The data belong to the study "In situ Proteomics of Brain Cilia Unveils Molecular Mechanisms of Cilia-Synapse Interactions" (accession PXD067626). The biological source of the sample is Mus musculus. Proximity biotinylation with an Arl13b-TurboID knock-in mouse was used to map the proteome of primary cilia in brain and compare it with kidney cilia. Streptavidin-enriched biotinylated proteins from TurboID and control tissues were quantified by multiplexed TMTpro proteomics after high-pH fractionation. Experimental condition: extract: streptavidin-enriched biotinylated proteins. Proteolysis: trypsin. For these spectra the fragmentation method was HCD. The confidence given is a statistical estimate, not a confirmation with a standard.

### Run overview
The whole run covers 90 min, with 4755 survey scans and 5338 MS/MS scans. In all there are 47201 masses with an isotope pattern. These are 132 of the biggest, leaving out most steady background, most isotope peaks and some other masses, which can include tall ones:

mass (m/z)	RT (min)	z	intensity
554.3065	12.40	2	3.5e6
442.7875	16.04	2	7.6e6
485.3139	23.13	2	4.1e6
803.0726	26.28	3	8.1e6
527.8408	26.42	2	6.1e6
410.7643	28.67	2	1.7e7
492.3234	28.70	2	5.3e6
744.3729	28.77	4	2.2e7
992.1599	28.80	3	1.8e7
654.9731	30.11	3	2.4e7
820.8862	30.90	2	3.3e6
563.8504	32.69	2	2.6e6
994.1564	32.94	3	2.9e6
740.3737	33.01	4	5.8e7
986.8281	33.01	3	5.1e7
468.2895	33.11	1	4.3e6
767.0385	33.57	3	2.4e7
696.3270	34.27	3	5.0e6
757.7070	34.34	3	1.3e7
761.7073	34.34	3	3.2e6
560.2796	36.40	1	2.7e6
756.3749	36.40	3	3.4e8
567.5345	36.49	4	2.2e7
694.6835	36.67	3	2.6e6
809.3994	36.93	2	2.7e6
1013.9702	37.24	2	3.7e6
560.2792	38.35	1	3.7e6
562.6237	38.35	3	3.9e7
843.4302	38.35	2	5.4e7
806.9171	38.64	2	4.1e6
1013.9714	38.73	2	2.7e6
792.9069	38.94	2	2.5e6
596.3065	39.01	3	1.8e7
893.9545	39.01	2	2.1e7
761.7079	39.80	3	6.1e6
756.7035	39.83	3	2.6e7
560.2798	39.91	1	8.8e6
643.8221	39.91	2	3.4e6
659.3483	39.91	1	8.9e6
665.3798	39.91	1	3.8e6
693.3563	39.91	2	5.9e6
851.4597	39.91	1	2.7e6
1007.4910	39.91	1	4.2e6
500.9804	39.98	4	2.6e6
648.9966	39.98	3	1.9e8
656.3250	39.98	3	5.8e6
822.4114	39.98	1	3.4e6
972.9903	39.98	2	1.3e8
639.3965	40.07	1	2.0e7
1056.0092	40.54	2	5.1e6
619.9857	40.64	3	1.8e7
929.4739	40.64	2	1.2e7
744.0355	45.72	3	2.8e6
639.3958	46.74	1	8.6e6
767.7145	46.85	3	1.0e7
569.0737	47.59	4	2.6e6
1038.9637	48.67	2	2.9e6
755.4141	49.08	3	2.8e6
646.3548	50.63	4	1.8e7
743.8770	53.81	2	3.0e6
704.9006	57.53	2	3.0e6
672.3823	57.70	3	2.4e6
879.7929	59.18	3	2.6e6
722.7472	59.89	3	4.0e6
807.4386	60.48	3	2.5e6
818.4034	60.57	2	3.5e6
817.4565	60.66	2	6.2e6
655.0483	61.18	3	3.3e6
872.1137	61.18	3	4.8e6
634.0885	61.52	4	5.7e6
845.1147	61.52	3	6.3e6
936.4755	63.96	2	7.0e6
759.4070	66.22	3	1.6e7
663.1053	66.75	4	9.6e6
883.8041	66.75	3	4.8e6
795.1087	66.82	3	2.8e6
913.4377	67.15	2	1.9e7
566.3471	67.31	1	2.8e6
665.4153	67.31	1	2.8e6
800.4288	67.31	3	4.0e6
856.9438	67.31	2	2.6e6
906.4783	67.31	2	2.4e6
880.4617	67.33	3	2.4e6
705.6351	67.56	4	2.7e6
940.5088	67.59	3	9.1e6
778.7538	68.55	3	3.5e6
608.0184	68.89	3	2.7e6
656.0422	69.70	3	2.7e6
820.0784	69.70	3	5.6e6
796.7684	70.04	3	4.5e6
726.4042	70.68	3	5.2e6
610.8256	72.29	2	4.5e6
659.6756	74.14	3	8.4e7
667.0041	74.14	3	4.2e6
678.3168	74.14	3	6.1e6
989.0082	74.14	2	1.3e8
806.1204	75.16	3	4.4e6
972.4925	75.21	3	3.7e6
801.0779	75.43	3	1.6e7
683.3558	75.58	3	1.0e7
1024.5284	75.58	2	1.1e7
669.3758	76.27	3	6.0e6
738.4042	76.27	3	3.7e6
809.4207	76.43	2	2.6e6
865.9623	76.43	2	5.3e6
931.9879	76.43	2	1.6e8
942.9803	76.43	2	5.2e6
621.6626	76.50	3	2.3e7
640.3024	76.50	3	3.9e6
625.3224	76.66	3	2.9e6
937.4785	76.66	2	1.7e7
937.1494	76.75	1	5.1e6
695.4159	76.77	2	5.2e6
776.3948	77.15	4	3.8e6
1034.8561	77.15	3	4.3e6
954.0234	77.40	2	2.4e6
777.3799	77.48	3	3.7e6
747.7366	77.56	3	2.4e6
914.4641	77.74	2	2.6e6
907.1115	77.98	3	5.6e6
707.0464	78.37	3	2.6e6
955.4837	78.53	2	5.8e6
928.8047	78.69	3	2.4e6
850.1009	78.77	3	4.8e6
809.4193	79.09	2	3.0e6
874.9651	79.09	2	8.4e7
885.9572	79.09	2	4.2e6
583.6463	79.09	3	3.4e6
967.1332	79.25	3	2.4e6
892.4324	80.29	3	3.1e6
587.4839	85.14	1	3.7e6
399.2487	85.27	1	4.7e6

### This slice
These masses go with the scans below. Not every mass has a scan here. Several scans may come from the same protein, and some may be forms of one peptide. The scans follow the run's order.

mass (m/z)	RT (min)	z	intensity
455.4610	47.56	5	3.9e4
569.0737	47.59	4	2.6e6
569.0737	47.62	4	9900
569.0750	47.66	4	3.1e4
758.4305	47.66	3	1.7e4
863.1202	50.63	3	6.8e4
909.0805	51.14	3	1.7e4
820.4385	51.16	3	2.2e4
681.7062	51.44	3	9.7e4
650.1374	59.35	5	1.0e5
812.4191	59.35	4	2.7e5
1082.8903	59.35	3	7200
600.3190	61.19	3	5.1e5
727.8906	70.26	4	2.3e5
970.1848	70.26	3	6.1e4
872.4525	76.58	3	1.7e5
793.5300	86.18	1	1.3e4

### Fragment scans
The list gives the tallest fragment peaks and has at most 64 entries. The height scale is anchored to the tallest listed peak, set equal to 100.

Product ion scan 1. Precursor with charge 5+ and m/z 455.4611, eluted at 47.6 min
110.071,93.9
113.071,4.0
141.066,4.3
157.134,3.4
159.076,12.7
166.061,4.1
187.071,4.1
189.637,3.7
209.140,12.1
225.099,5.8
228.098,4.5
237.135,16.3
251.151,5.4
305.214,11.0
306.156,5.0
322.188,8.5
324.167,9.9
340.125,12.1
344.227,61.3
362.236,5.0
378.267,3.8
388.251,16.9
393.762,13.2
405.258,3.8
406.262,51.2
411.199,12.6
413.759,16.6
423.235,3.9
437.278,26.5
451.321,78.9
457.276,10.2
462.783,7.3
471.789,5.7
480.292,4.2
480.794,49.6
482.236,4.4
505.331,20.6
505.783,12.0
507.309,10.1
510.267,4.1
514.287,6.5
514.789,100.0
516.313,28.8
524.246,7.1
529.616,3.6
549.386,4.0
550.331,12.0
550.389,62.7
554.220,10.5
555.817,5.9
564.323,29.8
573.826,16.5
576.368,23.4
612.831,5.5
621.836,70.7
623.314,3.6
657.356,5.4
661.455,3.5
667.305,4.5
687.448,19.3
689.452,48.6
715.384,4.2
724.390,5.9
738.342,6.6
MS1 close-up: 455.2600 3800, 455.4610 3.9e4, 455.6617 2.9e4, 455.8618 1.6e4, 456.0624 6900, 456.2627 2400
Candidate: [+304.2071]-TVAIHSDVDASSVHVK[+304.2071] (99%)
Identified fragments: 110.071 imm H, 141.066 internal AS-H2O, 159.076 internal AS, 187.071 internal DA, 209.140 internal VH-CO, 225.099 internal HS, 237.135 internal VH, 251.151 internal IH, 305.214 whole tag, 306.156 internal SVH-H2O, 322.188 internal AIH, 324.167 internal SVH, 340.125 internal HSD, 344.227 y3²⁺, 378.267 a1, 393.762 y4²⁺, 406.262 b1, 411.199 internal SSVH, 413.759 b5²⁺, 423.235 internal SVHV, 437.278 y5²⁺, 451.321 y1, 457.276 b6²⁺, 471.789 y6-H2O²⁺, 480.794 y6²⁺, 505.331 b2, 505.783 b7-H2O²⁺, 507.309 y7-H2O²⁺, 514.789 b7²⁺, 516.313 y7²⁺, 550.389 y2, 564.323 b8²⁺, 573.826 y8²⁺, 576.368 b3, 612.831 b9-H2O²⁺, 621.836 b9²⁺, 657.356 b10²⁺, 661.455 a4, 687.448 y3, 689.452 b4, 715.384 y11-H2O²⁺, 724.390 y11²⁺

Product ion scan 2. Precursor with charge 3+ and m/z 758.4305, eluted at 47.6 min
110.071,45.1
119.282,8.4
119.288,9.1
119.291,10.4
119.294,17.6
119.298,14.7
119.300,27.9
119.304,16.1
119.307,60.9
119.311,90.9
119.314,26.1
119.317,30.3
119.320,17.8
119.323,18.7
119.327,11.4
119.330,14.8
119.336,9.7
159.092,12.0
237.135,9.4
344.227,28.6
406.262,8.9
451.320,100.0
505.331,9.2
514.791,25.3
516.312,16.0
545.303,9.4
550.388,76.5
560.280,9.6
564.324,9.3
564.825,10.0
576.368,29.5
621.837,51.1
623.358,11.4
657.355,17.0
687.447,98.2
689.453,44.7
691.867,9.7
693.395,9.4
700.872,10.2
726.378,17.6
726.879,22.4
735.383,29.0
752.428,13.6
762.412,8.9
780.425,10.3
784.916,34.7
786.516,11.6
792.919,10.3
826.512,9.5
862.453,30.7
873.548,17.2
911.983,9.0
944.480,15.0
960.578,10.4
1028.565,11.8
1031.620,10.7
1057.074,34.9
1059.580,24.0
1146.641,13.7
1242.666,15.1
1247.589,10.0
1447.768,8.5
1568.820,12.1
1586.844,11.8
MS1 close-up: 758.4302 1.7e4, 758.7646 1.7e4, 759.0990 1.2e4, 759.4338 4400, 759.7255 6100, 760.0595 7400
The same neutral mass as scan 1, in a different charge state and at about the same time. Recurring here: scan 1's b8²⁺, b9²⁺, b10²⁺, y1, y2, y3, y3²⁺ and y7²⁺.
Candidate: [+304.2071]-TVAIHSDVDASSVHVK[+304.2071] (99%)
Identified fragments: 110.071 imm H, 237.135 internal VH, 344.227 y3²⁺, 406.262 b1, 451.320 y1, 505.331 b2, 514.791 b7²⁺, 516.312 y7²⁺, 550.388 y2, 564.324 b8²⁺, 564.825 y8-H2O²⁺, 576.368 b3, 621.837 b9²⁺, 623.358 y9²⁺, 657.355 b10²⁺, 687.447 y3, 689.453 b4, 691.867 b11-H2O²⁺, 700.872 b11²⁺, 735.383 b12-H2O²⁺, 752.428 parent-H2O³⁺, 784.916 b13-H2O²⁺, 786.516 y4, 792.919 y12²⁺, 826.512 b5, 862.453 b14²⁺, 873.548 y5, 911.983 b15²⁺, 960.578 y6, 1028.565 b7, 1031.620 y7, 1146.641 y8, 1242.666 b9, 1447.768 y11, 1568.820 b13-H2O, 1586.844 b13

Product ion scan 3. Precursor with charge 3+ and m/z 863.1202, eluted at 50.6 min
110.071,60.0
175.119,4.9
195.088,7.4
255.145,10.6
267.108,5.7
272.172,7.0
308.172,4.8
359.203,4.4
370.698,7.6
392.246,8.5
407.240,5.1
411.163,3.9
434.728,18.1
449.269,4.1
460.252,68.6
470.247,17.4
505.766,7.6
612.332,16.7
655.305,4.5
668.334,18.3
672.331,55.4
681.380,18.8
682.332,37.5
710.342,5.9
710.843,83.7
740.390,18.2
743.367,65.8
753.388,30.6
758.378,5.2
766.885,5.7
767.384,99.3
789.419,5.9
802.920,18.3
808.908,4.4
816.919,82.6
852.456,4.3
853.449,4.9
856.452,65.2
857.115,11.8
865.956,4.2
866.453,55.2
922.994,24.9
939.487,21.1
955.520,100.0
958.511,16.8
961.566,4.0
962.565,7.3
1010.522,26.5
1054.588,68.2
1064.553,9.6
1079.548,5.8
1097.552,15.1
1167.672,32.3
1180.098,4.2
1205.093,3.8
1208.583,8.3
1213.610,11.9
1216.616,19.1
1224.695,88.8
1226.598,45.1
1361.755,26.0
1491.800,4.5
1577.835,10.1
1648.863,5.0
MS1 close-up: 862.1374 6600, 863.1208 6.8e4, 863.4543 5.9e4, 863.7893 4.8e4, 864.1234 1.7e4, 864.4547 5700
Candidate: [+304.2071]-SGYQQAASEHGLVVIAPDTSPR (99%)
Identified fragments: 110.071 imm H, 175.119 y1, 195.088 internal HG, 255.145 y2-NH3, 267.108 internal EH, 272.172 y2, 308.172 internal HGL, 359.203 y3, 392.246 b1, 407.240 internal HGLV, 411.163 internal SEHG, 449.269 b2, 460.252 y4, 612.332 b3, 655.305 y6-NH3, 672.331 y6, 681.380 y13²⁺, 682.332 b10²⁺, 710.843 b11²⁺, 740.390 b4, 743.367 y7, 758.378 b12-H2O²⁺, 767.384 b12²⁺, 789.419 y15²⁺, 816.919 b13²⁺, 856.452 y8, 857.115 parent-H2O³⁺, 866.453 b14²⁺, 922.994 b15²⁺, 939.487 b6, 955.520 y9, 958.511 b16²⁺, 1010.522 b7, 1054.588 y10, 1064.553 b18²⁺, 1079.548 b8-H2O, 1097.552 b8, 1167.672 y11, 1208.583 b9-H2O, 1224.695 y12, 1226.598 b9, 1361.755 y13, 1577.835 y15, 1648.863 y16

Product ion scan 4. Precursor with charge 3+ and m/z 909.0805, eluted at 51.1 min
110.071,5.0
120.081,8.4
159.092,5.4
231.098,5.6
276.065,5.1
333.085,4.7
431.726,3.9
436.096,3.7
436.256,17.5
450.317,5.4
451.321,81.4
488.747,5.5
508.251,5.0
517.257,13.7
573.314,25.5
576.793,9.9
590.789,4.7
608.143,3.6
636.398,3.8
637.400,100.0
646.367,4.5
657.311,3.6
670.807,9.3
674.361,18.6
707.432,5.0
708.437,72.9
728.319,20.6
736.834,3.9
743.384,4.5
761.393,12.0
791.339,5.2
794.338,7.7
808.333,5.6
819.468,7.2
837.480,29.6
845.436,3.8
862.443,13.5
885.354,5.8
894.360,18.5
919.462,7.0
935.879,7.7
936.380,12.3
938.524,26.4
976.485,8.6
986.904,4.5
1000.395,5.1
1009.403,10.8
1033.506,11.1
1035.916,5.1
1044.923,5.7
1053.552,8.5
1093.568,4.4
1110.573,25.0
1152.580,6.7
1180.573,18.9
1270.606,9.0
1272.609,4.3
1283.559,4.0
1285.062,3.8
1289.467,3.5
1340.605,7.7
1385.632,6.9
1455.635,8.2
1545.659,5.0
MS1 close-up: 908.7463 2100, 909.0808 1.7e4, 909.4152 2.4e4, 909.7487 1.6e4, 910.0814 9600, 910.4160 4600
Candidate: [+304.2071]-MHTSTGGGFC[+57.0215]DC[+57.0215]GDTEAWK[+304.2071] (99%)
Identified fragments: 110.071 imm H, 120.081 imm F, 159.092 imm W, 231.098 internal TE, 276.065 internal C[+57.0215]D, 333.085 internal DC[+57.0215]G, 431.726 b5²⁺, 436.096 internal C[+57.0215]DC[+57.0215], 436.256 b1, 451.321 y1, 488.747 b7²⁺, 508.251 b8-H2O²⁺, 517.257 b8²⁺, 573.314 b2, 590.789 b9²⁺, 637.400 y2, 646.367 a3, 670.807 b10²⁺, 674.361 b3, 708.437 y3, 728.319 b11²⁺, 743.384 b4-H2O, 761.393 b4, 808.333 b12²⁺, 819.468 y4-H2O, 837.480 y4, 862.443 b5, 885.354 b14-H2O²⁺, 894.360 b14²⁺, 919.462 b6, 935.879 b15-H2O²⁺, 936.380 b15-H2O²⁺ M+1, 938.524 y5, 976.485 b7, 1000.395 b16-H2O²⁺, 1009.403 b16²⁺, 1033.506 b8, 1035.916 b17-H2O²⁺, 1044.923 b17²⁺, 1053.552 y6, 1110.573 y7, 1152.580 a9, 1180.573 b9, 1270.606 y8, 1340.605 b10, 1385.632 y9, 1455.635 b11, 1545.659 y10

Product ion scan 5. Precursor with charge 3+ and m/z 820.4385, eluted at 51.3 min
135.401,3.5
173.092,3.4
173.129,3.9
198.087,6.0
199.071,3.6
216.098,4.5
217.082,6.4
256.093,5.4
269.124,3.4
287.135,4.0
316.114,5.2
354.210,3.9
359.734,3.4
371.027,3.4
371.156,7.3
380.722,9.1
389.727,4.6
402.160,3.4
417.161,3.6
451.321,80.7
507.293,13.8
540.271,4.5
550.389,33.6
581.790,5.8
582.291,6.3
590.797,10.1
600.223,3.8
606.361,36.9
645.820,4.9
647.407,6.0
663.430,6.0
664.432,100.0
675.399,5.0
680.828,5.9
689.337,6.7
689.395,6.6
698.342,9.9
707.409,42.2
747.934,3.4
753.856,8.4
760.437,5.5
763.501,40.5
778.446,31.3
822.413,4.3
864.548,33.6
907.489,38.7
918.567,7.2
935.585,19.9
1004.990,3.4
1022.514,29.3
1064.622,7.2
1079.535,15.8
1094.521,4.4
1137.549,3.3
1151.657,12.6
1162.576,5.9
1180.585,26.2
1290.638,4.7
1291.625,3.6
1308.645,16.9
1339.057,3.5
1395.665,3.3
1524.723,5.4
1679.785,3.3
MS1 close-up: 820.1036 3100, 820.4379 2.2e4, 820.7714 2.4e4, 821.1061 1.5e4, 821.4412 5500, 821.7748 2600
Candidate: [+304.2071]-CVVTAEDGTQSEATVNVK[+304.2071] (99%)
Identified fragments: 173.092 internal TA, 198.087 internal QS-H2O, 199.071 internal SE-H2O, 216.098 internal QS, 217.082 internal SE, 269.124 internal GTQ-H2O, 287.135 internal GTQ, 316.114 internal AED, 402.160 internal DGTQ, 417.161 internal TAED, 451.321 y1, 507.293 b2, 550.389 y2, 606.361 b3, 647.407 y3-NH3, 664.432 y3, 689.395 b4-H2O, 707.409 b4, 760.437 b5-H2O, 763.501 y4, 778.446 b5, 864.548 y5, 907.489 b6, 918.567 y6-NH3, 935.585 y6, 1022.514 b7, 1064.622 y7, 1079.535 b8, 1151.657 y8, 1162.576 b9-H2O, 1180.585 b9, 1290.638 b10-H2O, 1291.625 b10-NH3, 1308.645 b10, 1395.665 b11, 1524.723 b12, 1679.785 b14-NH3

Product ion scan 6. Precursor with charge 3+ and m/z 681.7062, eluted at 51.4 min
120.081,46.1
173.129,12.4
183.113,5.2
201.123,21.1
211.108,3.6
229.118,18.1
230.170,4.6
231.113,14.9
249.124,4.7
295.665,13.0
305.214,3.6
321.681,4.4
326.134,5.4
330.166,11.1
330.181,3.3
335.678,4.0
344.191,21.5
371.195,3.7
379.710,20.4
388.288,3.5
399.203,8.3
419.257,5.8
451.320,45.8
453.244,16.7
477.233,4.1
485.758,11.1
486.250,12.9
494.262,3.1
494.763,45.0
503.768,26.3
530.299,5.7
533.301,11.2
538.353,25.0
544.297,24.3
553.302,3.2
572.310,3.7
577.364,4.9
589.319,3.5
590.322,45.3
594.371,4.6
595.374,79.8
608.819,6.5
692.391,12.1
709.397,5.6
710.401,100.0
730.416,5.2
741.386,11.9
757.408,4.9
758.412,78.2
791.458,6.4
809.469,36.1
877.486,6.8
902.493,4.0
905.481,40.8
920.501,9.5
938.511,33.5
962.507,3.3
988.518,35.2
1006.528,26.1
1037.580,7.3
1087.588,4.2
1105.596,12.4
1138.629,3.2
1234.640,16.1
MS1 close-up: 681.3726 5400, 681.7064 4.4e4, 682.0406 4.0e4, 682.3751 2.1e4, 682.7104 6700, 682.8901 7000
Candidate: [+304.2071]-NNGPAFTVEVDGSK[+304.2071] (99%)
Identified fragments: 120.081 imm F, 173.129 internal TV-CO, 183.113 internal TV-H2O, 201.123 internal TV, 211.108 internal VE-H2O, 229.118 internal VE, 231.113 internal FT-H2O, 249.124 internal FT, 305.214 whole tag, 330.166 internal TVE, 419.257 b1, 451.320 y1, 477.233 internal FTVE, 533.301 b2, 538.353 y2, 572.310 b3-H2O, 577.364 y3-H2O, 590.322 b3, 595.374 y3, 692.391 y4-H2O, 710.401 y4, 730.416 a5, 741.386 b5-NH3, 758.412 b5, 791.458 y5-H2O, 809.469 y5, 877.486 a6, 905.481 b6, 920.501 y6-H2O, 938.511 y6, 988.518 b7-H2O, 1006.528 b7, 1037.580 y7, 1087.588 b8-H2O, 1105.596 b8, 1138.629 y8, 1234.640 b9

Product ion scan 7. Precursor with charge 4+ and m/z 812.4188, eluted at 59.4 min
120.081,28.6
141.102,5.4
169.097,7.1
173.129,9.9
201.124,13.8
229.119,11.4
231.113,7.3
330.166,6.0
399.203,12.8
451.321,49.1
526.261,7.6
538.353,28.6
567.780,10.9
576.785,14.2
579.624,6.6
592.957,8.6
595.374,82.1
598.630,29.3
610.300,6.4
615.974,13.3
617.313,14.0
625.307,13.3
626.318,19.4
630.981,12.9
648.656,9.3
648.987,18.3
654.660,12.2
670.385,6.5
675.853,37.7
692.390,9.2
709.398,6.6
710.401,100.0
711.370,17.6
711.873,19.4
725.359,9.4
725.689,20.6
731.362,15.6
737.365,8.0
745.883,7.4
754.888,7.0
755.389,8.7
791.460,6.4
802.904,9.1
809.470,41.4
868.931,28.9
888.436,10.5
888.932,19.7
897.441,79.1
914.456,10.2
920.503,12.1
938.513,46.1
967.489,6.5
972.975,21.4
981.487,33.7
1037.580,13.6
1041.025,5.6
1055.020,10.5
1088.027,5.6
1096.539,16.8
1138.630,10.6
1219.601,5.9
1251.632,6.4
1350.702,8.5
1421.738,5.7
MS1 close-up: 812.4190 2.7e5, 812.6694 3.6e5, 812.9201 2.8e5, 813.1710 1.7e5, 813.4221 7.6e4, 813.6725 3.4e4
Relative to scan 6, the neutral mass is about 1203.55 Da heavier. Recurring here: scan 6's y1, y2, y3, y4, y5, y6, y7 and y8.
Candidate: [+304.2071]-LHDEDHTVVASNNGPAFTVEVDGSK[+304.2071] (99%)
Identified fragments: 120.081 imm F, 141.102 internal PA-CO, 169.097 internal PA, 173.129 internal TV-CO, 201.124 internal TV, 229.119 internal VE, 330.166 internal TVE, 451.321 y1, 526.261 b6²⁺, 538.353 y2, 567.780 b7-H2O²⁺, 576.785 b7²⁺, 579.624 b13³⁺, 595.374 y3, 598.630 b14³⁺, 617.313 b8-H2O²⁺, 626.318 b8²⁺, 630.981 b15³⁺, 654.660 b16³⁺, 670.385 b3, 675.853 b9²⁺, 692.390 y4-H2O, 710.401 y4, 711.370 b10²⁺, 711.873 b10²⁺ M+1, 737.365 b18³⁺, 745.883 b11-H2O²⁺, 754.888 b11²⁺, 755.389 b11²⁺ M+1, 791.460 y5-H2O, 802.904 b12-H2O²⁺, 809.470 y5, 868.931 b13²⁺, 888.436 b14-H2O²⁺, 888.932 b14-NH3²⁺, 897.441 b14²⁺, 914.456 b5, 920.503 y6-H2O, 938.513 y6, 972.975 b16-NH3²⁺, 981.487 b16²⁺, 1037.580 y7, 1055.020 b17²⁺, 1096.539 b18-H2O²⁺, 1138.630 y8, 1219.601 b20²⁺, 1251.632 b8, 1350.702 b9, 1421.738 b10

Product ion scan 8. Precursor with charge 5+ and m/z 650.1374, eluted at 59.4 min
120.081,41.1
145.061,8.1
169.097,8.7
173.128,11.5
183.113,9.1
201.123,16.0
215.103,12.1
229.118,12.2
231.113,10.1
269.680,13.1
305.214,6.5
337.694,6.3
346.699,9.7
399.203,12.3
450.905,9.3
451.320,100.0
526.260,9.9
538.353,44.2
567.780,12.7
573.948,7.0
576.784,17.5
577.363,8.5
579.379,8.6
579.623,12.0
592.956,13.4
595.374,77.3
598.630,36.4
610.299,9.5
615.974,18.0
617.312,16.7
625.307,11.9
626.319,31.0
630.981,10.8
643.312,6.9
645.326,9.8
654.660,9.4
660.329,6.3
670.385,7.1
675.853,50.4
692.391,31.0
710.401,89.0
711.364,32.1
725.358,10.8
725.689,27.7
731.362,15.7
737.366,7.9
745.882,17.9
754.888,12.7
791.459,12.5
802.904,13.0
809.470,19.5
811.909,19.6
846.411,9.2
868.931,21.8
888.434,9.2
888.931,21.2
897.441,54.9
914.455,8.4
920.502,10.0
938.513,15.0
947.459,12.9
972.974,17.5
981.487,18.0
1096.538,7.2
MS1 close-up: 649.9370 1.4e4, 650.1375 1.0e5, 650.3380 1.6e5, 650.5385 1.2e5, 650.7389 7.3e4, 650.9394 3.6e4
Same neutral mass as scan 7, in a different charge state and at about the same time. The peaks in common include scan 7's b16³⁺, b18³⁺, y1, y2, y3, y4, y5 and y6.
Candidate: [+304.2071]-LHDEDHTVVASNNGPAFTVEVDGSK[+304.2071] (99%)
Identified fragments: 120.081 imm F, 145.061 internal GS, 169.097 internal PA, 173.128 internal TV-CO, 183.113 internal TV-H2O, 201.123 internal TV, 215.103 internal VD, 229.118 internal VE, 269.680 y2²⁺, 305.214 whole tag, 346.699 y4-H2O²⁺, 450.905 b9³⁺, 451.320 y1, 526.260 b6²⁺, 538.353 y2, 567.780 b7-H2O²⁺, 576.784 b7²⁺, 577.363 y3-H2O, 579.623 b13³⁺, 595.374 y3, 598.630 b14³⁺, 617.312 b8-H2O²⁺, 626.319 b8²⁺, 630.981 b15³⁺, 645.326 internal PAFTVE, 654.660 b16³⁺, 670.385 b3, 675.853 b9²⁺, 692.391 y4-H2O, 710.401 y4, 737.366 b18³⁺, 745.882 b11-H2O²⁺, 754.888 b11²⁺, 791.459 y5-H2O, 802.904 b12-H2O²⁺, 809.470 y5, 811.909 b12²⁺, 868.931 b13²⁺, 888.434 b14-H2O²⁺, 888.931 b14-NH3²⁺, 897.441 b14²⁺, 914.455 b5, 920.502 y6-H2O, 938.513 y6, 972.974 b16-NH3²⁺, 981.487 b16²⁺, 1096.538 b18-H2O²⁺

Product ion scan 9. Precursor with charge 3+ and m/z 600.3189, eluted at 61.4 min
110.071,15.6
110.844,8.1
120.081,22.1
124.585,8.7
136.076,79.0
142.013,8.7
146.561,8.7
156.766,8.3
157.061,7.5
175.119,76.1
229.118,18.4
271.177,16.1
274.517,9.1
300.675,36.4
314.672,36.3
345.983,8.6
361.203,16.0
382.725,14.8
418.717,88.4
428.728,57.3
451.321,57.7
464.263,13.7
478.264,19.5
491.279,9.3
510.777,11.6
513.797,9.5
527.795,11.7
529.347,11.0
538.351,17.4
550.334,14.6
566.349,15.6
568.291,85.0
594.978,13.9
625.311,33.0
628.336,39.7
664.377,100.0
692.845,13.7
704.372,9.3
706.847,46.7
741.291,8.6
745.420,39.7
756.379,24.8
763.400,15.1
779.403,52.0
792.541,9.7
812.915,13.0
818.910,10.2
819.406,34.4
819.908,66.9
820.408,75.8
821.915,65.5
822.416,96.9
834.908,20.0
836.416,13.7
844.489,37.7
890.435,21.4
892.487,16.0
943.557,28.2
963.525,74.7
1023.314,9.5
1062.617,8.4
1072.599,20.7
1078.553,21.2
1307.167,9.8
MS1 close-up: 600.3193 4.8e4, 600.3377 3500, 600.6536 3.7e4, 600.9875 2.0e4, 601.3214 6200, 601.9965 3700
Candidate: [+304.2071]-RMEDALDNYVIR (99%)
Identified fragments: 136.076 imm Y, 175.119 y1, 229.118 internal LD, 271.177 y2-NH3, 361.203 b3²⁺, 418.717 b4²⁺, 510.777 b6²⁺, 550.334 y4, 568.291 b7²⁺, 625.311 b8²⁺, 664.377 y5, 704.372 b3-NH3, 706.847 b9²⁺, 756.379 b10²⁺, 779.403 y6, 812.915 b11²⁺, 819.406 b4-NH3, 890.435 b5-NH3, 892.487 y7, 963.525 y8, 1078.553 y9

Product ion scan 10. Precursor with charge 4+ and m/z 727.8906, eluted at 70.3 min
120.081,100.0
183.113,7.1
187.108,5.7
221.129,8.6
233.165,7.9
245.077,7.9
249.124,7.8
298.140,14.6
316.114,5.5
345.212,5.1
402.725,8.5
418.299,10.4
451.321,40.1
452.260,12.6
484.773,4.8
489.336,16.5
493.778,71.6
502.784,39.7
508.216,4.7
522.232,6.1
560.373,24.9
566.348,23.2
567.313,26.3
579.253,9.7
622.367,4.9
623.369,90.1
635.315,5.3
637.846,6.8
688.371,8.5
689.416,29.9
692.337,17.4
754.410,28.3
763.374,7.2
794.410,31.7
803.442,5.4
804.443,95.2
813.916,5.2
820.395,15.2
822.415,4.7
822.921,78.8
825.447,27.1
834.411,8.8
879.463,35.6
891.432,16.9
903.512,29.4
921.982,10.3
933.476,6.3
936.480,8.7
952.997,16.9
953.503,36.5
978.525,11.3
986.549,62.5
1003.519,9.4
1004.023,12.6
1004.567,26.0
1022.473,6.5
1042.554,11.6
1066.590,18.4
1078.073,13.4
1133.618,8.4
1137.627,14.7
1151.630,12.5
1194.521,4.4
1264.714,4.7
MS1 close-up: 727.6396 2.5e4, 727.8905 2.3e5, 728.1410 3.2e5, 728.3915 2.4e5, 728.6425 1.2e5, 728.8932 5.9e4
Candidate: [+304.2071]-LAAEDVTFIGPDTHAIQAMGDK[+304.2071] (99%)
Identified fragments: 120.081 imm F, 221.129 internal TF-CO, 245.077 internal ED, 249.124 internal TF, 316.114 internal AED, 418.299 b1, 451.321 y1, 489.336 b2, 522.232 internal PDTHA, 560.373 b3, 566.348 y2, 623.369 y3, 635.315 internal PDTHAI, 637.846 y9²⁺, 688.371 y10²⁺, 689.416 b4, 754.410 y4, 794.410 y12²⁺, 804.443 b5, 813.916 y13-H2O²⁺, 822.921 y13²⁺, 825.447 y5, 879.463 y14²⁺, 903.512 b6, 921.982 b15²⁺, 936.480 y6-NH3, 952.997 y15²⁺, 953.503 y6, 978.525 b16²⁺, 986.549 b7-H2O, 1003.519 y16²⁺, 1004.023 y16²⁺ M+1, 1004.567 b7, 1042.554 b17²⁺, 1066.590 y7, 1078.073 b18²⁺, 1133.618 b8-H2O, 1137.627 y8, 1151.630 b8, 1264.714 b9

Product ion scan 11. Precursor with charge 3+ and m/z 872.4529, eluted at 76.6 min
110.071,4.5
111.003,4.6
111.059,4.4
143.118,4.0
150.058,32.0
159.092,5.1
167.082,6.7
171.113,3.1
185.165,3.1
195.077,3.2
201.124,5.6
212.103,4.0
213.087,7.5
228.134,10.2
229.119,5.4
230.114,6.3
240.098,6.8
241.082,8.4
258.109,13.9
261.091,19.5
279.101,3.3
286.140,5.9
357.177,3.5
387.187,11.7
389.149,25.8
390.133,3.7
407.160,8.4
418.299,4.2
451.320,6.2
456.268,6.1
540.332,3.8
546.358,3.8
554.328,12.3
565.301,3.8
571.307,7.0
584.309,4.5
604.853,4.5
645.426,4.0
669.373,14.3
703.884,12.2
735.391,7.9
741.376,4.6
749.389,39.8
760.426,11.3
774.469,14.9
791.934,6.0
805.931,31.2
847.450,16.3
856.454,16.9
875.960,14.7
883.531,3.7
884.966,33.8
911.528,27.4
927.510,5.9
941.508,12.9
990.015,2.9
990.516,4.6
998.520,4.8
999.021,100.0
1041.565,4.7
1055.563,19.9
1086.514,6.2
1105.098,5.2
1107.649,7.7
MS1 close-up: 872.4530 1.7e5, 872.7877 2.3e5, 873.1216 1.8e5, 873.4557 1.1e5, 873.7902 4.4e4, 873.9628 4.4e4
Candidate: [+304.2071]-LQVEHPVTEC[+57.0215]ITGLDLVQEM (99%)
Identified fragments: 110.071 imm H, 143.118 internal GL-CO, 150.058 y1, 171.113 internal GL, 201.124 internal VT, 228.134 internal QV, 229.119 internal VE, 230.114 internal QE-CO, 240.098 internal QE-H2O, 258.109 internal QE, 261.091 y2-H2O, 279.101 y2, 286.140 internal GLD, 357.177 internal QVE, 387.187 internal TGLD, 389.149 y3-H2O, 390.133 y3-NH3, 407.160 y3, 418.299 b1, 456.268 b5²⁺, 546.358 b2, 554.328 b7²⁺, 604.853 b8²⁺, 645.426 b3, 669.373 b9²⁺, 749.389 b10²⁺, 774.469 b4, 805.931 b11²⁺, 847.450 b12-H2O²⁺, 856.454 b12²⁺, 875.960 b13-H2O²⁺, 883.531 a5, 884.966 b13²⁺, 911.528 b5, 941.508 b14²⁺, 990.015 b15-H2O²⁺, 990.516 b15-NH3²⁺, 999.021 b15²⁺, 1055.563 b16²⁺, 1105.098 b17²⁺, 1107.649 b7

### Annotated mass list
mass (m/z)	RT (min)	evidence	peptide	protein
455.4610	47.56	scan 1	[+304.2071]-TVAIHSDVDASSVHVK[+304.2071]	Pcca
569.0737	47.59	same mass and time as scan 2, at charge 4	[+304.2071]-TVAIHSDVDASSVHVK[+304.2071]	Pcca
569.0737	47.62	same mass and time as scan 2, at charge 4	[+304.2071]-TVAIHSDVDASSVHVK[+304.2071]	Pcca
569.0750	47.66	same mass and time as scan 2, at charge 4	[+304.2071]-TVAIHSDVDASSVHVK[+304.2071]	Pcca
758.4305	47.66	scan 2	[+304.2071]-TVAIHSDVDASSVHVK[+304.2071]	Pcca
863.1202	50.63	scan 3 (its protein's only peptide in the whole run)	[+304.2071]-SGYQQAASEHGLVVIAPDTSPR	Esd (rests on one peptide)
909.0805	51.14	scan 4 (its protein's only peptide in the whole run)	[+304.2071]-MHTSTGGGFC[+57.0215]DC[+57.0215]GDTEAWK[+304.2071]	Ubr1 (rests on one peptide)
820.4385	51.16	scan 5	[+304.2071]-CVVTAEDGTQSEATVNVK[+304.2071]	Ncam1
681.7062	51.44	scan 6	[+304.2071]-NNGPAFTVEVDGSK[+304.2071]	Pcca
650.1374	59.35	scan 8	[+304.2071]-LHDEDHTVVASNNGPAFTVEVDGSK[+304.2071]	Pcca
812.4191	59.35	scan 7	[+304.2071]-LHDEDHTVVASNNGPAFTVEVDGSK[+304.2071]	Pcca
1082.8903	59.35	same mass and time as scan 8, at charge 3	[+304.2071]-LHDEDHTVVASNNGPAFTVEVDGSK[+304.2071]	Pcca
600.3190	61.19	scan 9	[+304.2071]-RMEDALDNYVIR	Pcca
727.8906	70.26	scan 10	[+304.2071]-LAAEDVTFIGPDTHAIQAMGDK[+304.2071]	Pcca
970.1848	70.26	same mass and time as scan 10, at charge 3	[+304.2071]-LAAEDVTFIGPDTHAIQAMGDK[+304.2071]	Pcca
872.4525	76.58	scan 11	[+304.2071]-LQVEHPVTEC[+57.0215]ITGLDLVQEM	Pcca
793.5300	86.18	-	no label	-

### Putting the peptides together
- Scans 1, 2, 6, 7, 8, 9, 10 and 11: 6 peptides of Propionyl-CoA carboxylase alpha chain, mitochondrial (Pcca, Q91ZA3). These scans cover residues 85-100, 152-173, 350-369, 461-472 and 561-585 of its 724 residues.